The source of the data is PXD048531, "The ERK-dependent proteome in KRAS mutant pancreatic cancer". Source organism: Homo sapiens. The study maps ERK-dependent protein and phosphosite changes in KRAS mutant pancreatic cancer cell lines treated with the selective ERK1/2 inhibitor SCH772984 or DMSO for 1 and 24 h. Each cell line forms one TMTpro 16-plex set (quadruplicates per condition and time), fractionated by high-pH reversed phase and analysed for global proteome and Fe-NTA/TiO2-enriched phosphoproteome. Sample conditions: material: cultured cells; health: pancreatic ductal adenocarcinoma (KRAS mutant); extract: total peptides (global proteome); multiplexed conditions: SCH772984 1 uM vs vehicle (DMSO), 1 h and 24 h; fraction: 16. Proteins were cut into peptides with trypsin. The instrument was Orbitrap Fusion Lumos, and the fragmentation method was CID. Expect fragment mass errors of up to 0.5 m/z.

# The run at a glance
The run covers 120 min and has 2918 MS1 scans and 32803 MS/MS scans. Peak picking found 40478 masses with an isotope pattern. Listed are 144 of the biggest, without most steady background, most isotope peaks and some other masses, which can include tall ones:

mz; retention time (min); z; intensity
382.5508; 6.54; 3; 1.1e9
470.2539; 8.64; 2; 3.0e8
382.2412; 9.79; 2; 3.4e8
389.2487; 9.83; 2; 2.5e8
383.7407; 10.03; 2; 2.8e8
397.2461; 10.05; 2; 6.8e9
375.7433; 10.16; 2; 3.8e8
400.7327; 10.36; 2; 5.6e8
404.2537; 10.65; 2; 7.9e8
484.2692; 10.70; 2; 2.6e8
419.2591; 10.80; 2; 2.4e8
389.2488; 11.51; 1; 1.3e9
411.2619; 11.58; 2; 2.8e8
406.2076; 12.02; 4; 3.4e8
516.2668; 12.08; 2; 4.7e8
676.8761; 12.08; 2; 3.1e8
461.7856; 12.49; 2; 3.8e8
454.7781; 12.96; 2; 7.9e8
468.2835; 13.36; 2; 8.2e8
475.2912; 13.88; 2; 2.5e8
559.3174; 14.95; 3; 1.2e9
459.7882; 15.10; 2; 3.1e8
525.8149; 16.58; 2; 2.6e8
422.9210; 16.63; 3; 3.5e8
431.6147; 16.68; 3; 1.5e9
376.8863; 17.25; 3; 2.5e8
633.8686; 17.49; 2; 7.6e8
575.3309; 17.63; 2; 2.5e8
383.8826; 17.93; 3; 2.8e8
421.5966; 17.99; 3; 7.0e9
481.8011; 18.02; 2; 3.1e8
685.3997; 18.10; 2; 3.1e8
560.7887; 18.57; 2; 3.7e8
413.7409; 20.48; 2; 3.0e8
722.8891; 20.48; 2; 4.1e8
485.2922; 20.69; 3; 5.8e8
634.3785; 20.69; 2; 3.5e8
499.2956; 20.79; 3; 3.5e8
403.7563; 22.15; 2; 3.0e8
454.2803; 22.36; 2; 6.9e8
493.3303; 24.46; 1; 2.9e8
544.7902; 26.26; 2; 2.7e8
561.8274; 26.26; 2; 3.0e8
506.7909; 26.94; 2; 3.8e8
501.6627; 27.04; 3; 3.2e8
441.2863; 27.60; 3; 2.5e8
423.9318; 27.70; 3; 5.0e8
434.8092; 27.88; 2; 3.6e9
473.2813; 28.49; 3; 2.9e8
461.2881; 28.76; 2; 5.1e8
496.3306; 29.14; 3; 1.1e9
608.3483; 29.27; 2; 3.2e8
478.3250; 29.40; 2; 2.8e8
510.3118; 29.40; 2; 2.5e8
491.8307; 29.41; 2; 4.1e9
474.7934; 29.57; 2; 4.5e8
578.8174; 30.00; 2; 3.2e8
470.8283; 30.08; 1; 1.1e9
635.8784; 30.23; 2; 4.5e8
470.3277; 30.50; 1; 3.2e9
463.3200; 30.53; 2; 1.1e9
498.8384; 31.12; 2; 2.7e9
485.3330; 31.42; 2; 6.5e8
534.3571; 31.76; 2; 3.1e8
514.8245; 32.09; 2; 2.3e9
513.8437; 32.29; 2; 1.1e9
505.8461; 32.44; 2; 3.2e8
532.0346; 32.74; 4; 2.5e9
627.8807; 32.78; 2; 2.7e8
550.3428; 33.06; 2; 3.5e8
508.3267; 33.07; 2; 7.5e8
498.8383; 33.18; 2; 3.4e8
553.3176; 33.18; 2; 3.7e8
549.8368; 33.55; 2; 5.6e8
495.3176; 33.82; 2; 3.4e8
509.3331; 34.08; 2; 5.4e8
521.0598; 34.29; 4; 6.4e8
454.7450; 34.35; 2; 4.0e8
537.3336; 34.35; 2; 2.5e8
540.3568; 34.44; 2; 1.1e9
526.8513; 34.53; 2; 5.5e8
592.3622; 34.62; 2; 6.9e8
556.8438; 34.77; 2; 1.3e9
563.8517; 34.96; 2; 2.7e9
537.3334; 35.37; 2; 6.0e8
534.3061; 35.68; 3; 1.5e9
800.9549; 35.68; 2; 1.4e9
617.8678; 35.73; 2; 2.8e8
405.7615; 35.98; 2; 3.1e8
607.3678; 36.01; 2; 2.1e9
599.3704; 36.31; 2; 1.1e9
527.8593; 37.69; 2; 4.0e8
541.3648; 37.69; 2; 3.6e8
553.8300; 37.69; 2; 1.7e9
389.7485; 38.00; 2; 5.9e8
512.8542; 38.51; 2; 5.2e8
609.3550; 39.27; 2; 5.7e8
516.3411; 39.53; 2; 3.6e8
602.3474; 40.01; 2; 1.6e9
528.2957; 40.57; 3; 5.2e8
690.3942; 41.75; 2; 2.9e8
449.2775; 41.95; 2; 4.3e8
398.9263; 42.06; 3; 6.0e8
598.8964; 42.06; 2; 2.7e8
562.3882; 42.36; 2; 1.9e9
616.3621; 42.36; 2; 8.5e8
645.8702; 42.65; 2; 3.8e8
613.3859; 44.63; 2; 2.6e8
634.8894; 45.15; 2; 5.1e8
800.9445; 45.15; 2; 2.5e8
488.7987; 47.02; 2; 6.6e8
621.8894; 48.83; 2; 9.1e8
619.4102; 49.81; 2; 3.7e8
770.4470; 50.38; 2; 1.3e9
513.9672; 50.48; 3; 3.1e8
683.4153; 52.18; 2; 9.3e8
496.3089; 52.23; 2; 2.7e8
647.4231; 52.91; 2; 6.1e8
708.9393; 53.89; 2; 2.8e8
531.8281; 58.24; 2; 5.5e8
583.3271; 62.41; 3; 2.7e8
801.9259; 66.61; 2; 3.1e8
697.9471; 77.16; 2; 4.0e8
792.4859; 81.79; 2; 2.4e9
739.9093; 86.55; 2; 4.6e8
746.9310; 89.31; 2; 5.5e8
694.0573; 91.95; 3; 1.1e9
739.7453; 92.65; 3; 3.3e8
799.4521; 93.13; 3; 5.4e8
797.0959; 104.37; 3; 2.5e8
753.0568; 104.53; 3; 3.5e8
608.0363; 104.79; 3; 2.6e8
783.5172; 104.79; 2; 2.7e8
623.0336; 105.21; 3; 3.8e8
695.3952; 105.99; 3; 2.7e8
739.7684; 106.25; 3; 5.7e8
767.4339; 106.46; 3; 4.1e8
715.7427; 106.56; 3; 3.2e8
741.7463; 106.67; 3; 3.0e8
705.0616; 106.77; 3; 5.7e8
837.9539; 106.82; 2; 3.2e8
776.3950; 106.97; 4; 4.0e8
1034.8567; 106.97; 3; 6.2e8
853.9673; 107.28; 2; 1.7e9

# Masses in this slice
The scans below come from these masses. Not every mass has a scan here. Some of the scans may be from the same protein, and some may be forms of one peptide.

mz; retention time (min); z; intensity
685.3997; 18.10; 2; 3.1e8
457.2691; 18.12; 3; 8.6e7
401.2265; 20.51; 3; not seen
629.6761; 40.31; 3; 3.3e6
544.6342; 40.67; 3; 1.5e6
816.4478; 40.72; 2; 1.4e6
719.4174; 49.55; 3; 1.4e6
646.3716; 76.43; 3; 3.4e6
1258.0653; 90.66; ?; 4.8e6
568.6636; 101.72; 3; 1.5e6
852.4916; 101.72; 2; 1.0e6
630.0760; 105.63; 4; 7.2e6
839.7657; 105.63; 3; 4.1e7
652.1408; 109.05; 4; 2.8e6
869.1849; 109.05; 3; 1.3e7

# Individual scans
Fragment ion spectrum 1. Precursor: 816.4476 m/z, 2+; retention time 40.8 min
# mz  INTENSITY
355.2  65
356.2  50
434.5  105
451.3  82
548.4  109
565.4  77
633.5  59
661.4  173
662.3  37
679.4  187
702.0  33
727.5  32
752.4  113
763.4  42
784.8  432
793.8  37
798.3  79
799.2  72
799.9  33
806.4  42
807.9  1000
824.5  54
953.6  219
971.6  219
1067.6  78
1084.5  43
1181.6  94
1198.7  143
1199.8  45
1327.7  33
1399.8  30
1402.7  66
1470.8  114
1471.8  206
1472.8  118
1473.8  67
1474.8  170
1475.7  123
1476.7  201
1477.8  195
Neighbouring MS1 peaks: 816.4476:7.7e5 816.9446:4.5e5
Peaks accounted for:
y1+ +K(+304.21): 451.3
y2+ +N: 565.4
y3+ +N: 679.4
y5+ +YE: 971.6
y6+ +I: 1084.5
y7+ +N: 1198.7
b3+ +(+304.21)-ENI: 661.4
b4+ +Y: 824.5
b5+ +E: 953.6
b7+ +NN: 1181.6
b4-H2O+: 806.4
a3+: 633.5
b2+ or y2-NH3+: 548.4
b3+ iso1: 662.3
y7+ iso1: 1199.8
Candidates:
- (+304.21)-ENIYENNK(+304.21) (99%)
Source protein: MICAL-like protein 2 (MICALL2, Q8IY33)

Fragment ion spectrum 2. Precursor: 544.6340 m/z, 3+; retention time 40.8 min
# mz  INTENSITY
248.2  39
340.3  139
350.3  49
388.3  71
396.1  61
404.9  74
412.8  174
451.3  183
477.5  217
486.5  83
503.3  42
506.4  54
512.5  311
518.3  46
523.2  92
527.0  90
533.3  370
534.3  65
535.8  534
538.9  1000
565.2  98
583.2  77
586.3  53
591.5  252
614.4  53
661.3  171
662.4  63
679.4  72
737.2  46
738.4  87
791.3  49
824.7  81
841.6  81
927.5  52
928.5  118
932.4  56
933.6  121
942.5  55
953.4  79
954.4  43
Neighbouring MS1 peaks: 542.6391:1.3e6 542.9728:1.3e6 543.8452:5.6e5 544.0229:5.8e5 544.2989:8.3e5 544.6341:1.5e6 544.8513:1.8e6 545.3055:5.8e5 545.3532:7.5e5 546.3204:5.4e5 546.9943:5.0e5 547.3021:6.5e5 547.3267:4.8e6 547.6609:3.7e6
Same neutral mass as scan 1, at another charge and at about the same time. Recurring here: that scan's b3+, b5+, y1+, y2+ and y3+.
Peaks accounted for:
y1+ +K(+304.21): 451.3
y2+ +N: 565.2
y3+ +N: 679.4
y3++: 340.3
y4++ +E: 404.9
y5++ +Y: 486.5
b3+ +(+304.21)-ENI: 661.3
b4++ +Y: 412.8
b5+ +E: 953.4
b7++ +NN: 591.5
y4-NH3+: 791.3
b5++ or y5-H2O++: 477.5
precursor-H2O+++: 538.9
b5+ iso1: 954.4
Candidates:
- (+304.21)-ENIYENNK(+304.21) (99%)
Source protein: MICAL-like protein 2 (MICALL2, Q8IY33)

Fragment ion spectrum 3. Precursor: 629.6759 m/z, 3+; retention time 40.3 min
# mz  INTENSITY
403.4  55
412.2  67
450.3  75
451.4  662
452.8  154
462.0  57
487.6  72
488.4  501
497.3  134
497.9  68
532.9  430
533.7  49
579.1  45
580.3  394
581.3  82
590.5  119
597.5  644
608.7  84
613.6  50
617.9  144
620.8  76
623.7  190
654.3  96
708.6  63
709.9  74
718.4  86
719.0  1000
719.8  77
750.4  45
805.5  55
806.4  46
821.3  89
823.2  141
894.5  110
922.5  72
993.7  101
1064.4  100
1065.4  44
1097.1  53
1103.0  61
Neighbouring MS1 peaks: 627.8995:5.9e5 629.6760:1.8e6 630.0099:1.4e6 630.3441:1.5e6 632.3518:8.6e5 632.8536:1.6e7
Peaks accounted for:
y1+ +K(+304.21): 451.4
y2+ +E: 580.3
y3+ +Q: 708.6
y4+ +D: 823.2
y4++: 412.2
y5+ +A: 894.5
y11++: 718.4
b4+: 750.4
b5+ +A: 821.3
b6+ +T: 922.5
b6++: 462.0
b7+ +A: 993.7
b7++: 497.3
b8+ +A: 1064.4
b8++: 532.9
b9++ +D: 590.5
b10++ +Q: 654.3
b11++ +E: 719.0
y4-H2O+: 805.5
b6-H2O++: 452.8
b7-H2O++: 488.4
precursor-H2O+++: 623.7
y2+ iso1: 581.3
b8+ iso1: 1065.4
Candidates:
- (+304.21)-M(+15.99)IGQATAADQEK(+304.21) (99%)
Source protein: Protein AF1q (MLLT11, Q13015)

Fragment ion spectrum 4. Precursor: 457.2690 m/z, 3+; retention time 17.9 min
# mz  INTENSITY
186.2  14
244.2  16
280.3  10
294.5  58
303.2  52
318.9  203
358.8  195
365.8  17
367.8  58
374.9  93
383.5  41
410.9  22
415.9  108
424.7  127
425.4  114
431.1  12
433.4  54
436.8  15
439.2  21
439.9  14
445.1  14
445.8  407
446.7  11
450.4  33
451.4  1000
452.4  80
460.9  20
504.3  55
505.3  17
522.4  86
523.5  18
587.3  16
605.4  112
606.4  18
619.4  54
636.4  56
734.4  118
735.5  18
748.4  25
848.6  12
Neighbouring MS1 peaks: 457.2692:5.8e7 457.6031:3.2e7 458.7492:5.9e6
Peaks accounted for:
y1+ +K(+304.21): 451.4
y2+ +A: 522.4
y3+ +N: 636.4
y3++: 318.9
y4++ +E: 383.5
b2+ +(+304.21)-QA: 504.3
b3+ +T: 605.4
b3++: 303.2
b4+ +E: 734.4
b4++: 367.8
y3-NH3+: 619.4
y4-NH3+: 748.4
b4-H2O++: 358.8
b5-H2O++: 415.9
b5++ or y5-H2O++: 424.7
y1+ iso1: 452.4
b2+ iso1: 505.3
y2+ iso1: 523.5
b3+ iso1: 606.4
b4+ iso1: 735.5
Candidates:
- (+304.21)-QATENAK(+304.21) (99%)
Source protein: Elongation factor 1-gamma (EEF1G, P26641)

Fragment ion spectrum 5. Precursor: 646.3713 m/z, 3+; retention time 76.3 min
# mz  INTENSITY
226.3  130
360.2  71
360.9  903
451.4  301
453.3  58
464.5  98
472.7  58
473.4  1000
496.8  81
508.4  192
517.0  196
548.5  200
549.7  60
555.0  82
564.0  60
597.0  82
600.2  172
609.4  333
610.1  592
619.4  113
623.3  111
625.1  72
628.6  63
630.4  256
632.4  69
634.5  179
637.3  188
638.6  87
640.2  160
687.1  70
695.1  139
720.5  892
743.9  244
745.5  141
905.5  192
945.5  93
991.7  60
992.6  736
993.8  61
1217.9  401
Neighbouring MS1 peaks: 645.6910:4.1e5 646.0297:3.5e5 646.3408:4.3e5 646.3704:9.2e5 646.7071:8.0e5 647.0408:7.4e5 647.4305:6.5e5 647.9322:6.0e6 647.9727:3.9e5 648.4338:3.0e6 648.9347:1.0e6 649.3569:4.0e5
Peaks accounted for:
y1+ +K(+304.21): 451.4
y1++: 226.3
y2+ +G: 508.4
y3+ +D: 623.3
y4+ +P: 720.5
y4++: 360.9
y6+ +PQ: 945.5
y6++: 473.4
y7++ +S: 517.0
y8++ +C(+57.02): 597.0
b3+ +(+304.21)-TLL: 632.4
b4+ +L: 745.5
b5+ +C(+57.02): 905.5
b5++: 453.3
b6+ +S: 992.6
b6++: 496.8
b8+ +PQ: 1217.9
b8++: 609.4
b11++ +PDG: 743.9
y6-H2O++: 464.5
Candidates:
- (+304.21)-TLLLC(+57.02)SPQPDGK(+304.21) (99%)
Source protein: tRNA-splicing endonuclease subunit Sen34 (TSEN34, Q9BSV6)

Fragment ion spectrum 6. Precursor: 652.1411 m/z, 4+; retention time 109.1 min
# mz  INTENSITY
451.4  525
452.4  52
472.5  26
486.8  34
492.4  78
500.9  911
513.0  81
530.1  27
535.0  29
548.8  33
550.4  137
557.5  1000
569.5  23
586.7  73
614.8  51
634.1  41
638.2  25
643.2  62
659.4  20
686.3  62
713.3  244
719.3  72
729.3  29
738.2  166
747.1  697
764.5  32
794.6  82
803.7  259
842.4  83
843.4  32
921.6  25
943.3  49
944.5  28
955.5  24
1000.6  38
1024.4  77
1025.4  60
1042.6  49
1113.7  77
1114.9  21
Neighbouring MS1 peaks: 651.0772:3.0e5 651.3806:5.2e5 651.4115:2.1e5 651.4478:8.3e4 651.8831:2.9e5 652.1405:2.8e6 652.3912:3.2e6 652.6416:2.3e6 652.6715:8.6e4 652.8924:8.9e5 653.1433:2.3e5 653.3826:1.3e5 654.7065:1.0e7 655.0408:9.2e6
Peaks accounted for:
y1+ +K(+304.21): 451.4
y2+ +V: 550.4
y4+ +LT: 764.5
y10++: 747.1
y11++ +I: 803.7
b3+ +(+304.21)-LIQ: 659.4
b6+ +QNV: 1000.6
b6++: 500.9
b7+ +I: 1113.7
b7++: 557.5
b13++: 921.6
y10-H2O++: 738.2
y11-H2O++: 794.6
y1+ iso1: 452.4
b7+ iso1: 1114.9
Candidates:
- (+304.21)-LIQQNVIPPFC(+57.02)NLLTVK(+304.21) (90%)
Source protein: Importin subunit alpha-3 (KPNA4, O00629)

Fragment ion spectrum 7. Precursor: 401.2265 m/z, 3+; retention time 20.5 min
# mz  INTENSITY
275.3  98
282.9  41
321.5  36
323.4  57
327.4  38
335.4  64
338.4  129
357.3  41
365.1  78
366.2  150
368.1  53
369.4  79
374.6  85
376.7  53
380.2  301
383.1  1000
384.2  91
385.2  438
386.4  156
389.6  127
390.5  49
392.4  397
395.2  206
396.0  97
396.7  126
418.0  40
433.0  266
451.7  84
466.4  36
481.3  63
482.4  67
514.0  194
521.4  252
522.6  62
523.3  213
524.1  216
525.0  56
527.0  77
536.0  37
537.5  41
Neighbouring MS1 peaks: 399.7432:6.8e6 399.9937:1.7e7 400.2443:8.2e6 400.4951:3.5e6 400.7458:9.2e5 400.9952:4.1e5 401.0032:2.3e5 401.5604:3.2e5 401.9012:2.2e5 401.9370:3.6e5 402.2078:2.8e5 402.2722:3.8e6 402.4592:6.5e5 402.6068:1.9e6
Peaks accounted for: -
Candidates: no reliable match

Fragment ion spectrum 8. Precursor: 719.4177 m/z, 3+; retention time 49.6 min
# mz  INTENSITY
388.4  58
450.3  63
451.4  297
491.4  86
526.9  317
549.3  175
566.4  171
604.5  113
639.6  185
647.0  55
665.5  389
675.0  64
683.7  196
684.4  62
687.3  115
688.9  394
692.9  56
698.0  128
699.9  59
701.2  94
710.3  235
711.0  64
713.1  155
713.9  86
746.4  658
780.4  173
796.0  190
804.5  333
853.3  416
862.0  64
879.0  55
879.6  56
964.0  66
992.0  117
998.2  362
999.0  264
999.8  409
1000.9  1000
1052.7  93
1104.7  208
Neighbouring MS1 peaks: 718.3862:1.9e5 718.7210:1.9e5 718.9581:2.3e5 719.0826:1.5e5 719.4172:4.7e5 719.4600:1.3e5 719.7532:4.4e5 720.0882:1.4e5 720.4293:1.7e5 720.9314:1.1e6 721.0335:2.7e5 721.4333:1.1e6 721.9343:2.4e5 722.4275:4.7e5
Peaks accounted for:
y1+ +K(+304.21): 451.4
y2+ +D: 566.4
y3+ +V: 665.5
y4+ +D: 780.4
y5+ +V: 879.6
y7+ +PQ: 1104.7
y9++ +K(+304.21)A: 804.5
y10++ +D: 862.0
b2+ +(+304.21)-ED: 549.3
b3++ +K(+304.21): 491.4
b4+ +A: 1052.7
b4++: 526.9
b6++ +PQ: 639.6
b7++ +V: 688.9
b8++ +D: 746.4
b10++ +VD: 853.3
Candidates:
- (+304.21)-EDK(+304.21)APQVDVDK(+304.21) (99%)
Source protein: Glycine--tRNA ligase (GARS1, P41250)

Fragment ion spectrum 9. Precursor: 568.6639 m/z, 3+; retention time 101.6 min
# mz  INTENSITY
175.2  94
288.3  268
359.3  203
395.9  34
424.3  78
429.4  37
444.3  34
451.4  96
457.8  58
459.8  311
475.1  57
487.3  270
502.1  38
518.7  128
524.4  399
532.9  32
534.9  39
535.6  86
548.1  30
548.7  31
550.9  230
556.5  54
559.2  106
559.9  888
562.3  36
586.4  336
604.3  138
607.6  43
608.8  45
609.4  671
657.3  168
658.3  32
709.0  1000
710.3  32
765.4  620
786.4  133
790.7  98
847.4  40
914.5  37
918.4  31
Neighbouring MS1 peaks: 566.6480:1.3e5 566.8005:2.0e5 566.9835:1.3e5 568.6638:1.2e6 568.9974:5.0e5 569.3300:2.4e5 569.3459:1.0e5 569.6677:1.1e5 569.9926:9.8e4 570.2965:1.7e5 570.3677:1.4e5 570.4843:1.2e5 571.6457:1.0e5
Peaks accounted for:
y1+ +R: 175.2
y2+ +L: 288.3
y3+ +A: 359.3
y4+ +Q: 487.3
y5+ +V: 586.4
y6+ +A: 657.3
y7+ +E: 786.4
y8++ +A: 429.4
y9+ +G: 914.5
y9++: 457.8
b3+ +(+304.21)-SLV: 604.3
b4+ +W: 790.7
b5+ +G: 847.4
b6+ +A: 918.4
b6++: 459.8
b7++ +E: 524.4
b8++ +A: 559.9
b9++ +V: 609.4
b11++ +QA: 709.0
b12++ +L: 765.4
y10++ or b8-H2O++: 550.9
y6+ iso1: 658.3
Candidates:
- (+304.21)-SLVWGAEAVQALR (99%)
Source protein: tRNA-splicing endonuclease subunit Sen34 (TSEN34, Q9BSV6)

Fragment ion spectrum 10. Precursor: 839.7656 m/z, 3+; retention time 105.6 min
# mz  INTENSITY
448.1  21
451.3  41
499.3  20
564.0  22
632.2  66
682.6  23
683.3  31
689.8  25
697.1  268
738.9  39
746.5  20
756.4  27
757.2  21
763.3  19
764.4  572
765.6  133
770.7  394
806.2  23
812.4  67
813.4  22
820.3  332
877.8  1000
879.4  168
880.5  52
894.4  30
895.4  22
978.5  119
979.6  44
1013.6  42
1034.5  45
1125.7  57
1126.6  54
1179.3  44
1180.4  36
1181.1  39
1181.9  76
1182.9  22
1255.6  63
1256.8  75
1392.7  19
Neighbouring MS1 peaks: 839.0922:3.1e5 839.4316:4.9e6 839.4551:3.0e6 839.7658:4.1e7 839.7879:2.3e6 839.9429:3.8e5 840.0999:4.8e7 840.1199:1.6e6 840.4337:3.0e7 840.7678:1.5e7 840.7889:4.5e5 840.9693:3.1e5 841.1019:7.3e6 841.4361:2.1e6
Peaks accounted for:
y1+ +K(+304.21): 451.3
y4+ +PSE: 764.4
y5+ +D: 879.4
y6+ +V: 978.5
y7+ +F: 1125.7
b4+: 813.4
b6+ +AE: 1013.6
b7+ +I: 1126.6
b8+ +E: 1255.6
b9+ +H: 1392.7
b9++: 697.1
b10++ +F: 770.7
b11++ +V: 820.3
b12++ +D: 877.8
y4-H2O+: 746.5
y4+ iso1: 765.6
y5+ iso1: 880.5
y6+ iso1: 979.6
Candidates:
- (+304.21)-EFTMAEIEHFVDPSEK(+304.21) (99%)
Source protein: Glycine--tRNA ligase (GARS1, P41250)

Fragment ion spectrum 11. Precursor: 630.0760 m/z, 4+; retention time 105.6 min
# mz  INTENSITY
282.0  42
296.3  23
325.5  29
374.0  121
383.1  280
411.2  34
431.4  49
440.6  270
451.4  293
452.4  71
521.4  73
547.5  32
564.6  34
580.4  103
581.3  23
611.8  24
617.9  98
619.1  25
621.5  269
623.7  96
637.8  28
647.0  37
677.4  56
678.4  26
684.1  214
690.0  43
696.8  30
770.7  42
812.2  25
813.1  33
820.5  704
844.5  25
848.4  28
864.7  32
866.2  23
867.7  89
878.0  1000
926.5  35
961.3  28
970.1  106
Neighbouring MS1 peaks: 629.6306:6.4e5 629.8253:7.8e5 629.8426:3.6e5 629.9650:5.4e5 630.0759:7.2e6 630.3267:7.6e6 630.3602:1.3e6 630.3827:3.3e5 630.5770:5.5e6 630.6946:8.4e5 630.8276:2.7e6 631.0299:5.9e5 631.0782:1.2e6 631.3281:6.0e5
Peaks accounted for:
y1+ +K(+304.21): 451.4
y2+ +E: 580.4
y4++ +PS: 383.1
y5++ +D: 440.6
b10++: 770.7
y1+ iso1: 452.4
Candidates:
- (+304.21)-EFTMAEIEHFVDPSEK(+304.21) (99%)
Source protein: Glycine--tRNA ligase (GARS1, P41250)

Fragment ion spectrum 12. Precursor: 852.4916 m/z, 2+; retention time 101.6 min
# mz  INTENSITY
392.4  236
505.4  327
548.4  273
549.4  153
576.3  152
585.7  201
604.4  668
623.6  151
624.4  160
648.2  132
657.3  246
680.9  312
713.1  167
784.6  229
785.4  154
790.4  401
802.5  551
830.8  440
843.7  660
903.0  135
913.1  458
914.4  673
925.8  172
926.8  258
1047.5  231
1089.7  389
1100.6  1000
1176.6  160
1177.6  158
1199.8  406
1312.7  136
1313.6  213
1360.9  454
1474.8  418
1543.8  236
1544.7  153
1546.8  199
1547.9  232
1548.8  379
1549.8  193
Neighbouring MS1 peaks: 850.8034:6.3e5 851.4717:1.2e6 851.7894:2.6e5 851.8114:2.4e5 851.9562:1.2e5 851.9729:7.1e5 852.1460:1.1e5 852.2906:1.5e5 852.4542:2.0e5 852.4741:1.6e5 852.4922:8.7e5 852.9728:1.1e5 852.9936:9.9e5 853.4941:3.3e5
Same neutral mass as scan 9, at another charge and at about the same time. The peaks in common include scan 9's b3+, b4+, y6+ and y9+.
Peaks accounted for:
y6+: 657.3
y9+ +GAE: 914.4
y10+ +W: 1100.6
y11+ +V: 1199.8
y12+ +L: 1312.7
b1+ +(+304.21)-S: 392.4
b2+ +L: 505.4
b3+ +V: 604.4
b4+ +W: 790.4
b7+ +GAE: 1047.5
a3+: 576.3
precursor-H2O++: 843.7
Candidates:
- (+304.21)-SLVWGAEAVQALR (90%)
Source protein: tRNA-splicing endonuclease subunit Sen34 (TSEN34, Q9BSV6)

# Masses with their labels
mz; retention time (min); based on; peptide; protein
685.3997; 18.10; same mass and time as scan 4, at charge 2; (+304.21)-QATENAK(+304.21); EEF1G
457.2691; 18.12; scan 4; (+304.21)-QATENAK(+304.21); EEF1G
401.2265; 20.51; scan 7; unlabelled; -
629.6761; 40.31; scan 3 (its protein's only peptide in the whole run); (+304.21)-M(+15.99)IGQATAADQEK(+304.21); MLLT11 (rests on one peptide)
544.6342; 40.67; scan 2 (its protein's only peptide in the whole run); (+304.21)-ENIYENNK(+304.21); MICALL2 (rests on one peptide)
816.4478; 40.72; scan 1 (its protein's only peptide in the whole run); (+304.21)-ENIYENNK(+304.21); MICALL2 (rests on one peptide)
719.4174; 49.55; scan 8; (+304.21)-EDK(+304.21)APQVDVDK(+304.21); GARS1
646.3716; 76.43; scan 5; (+304.21)-TLLLC(+57.02)SPQPDGK(+304.21); TSEN34
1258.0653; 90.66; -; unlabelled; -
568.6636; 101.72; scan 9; (+304.21)-SLVWGAEAVQALR; TSEN34
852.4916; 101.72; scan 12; (+304.21)-SLVWGAEAVQALR; TSEN34
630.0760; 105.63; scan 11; (+304.21)-EFTMAEIEHFVDPSEK(+304.21); GARS1
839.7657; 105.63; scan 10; (+304.21)-EFTMAEIEHFVDPSEK(+304.21); GARS1
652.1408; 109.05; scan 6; (+304.21)-LIQQNVIPPFC(+57.02)NLLTVK(+304.21); KPNA4
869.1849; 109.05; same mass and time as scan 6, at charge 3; (+304.21)-LIQQNVIPPFC(+57.02)NLLTVK(+304.21); KPNA4

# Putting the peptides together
- Scans 5, 9 and 12: 2 peptides of tRNA-splicing endonuclease subunit Sen34 (TSEN34, Q9BSV6). These scans cover residues 11-23 and 287-298 of its 310 residues.
- Scans 8, 10 and 11: 2 peptides of Glycine--tRNA ligase (GARS1, P41250). These scans cover residues 83-93 and 345-360 of its 739 residues.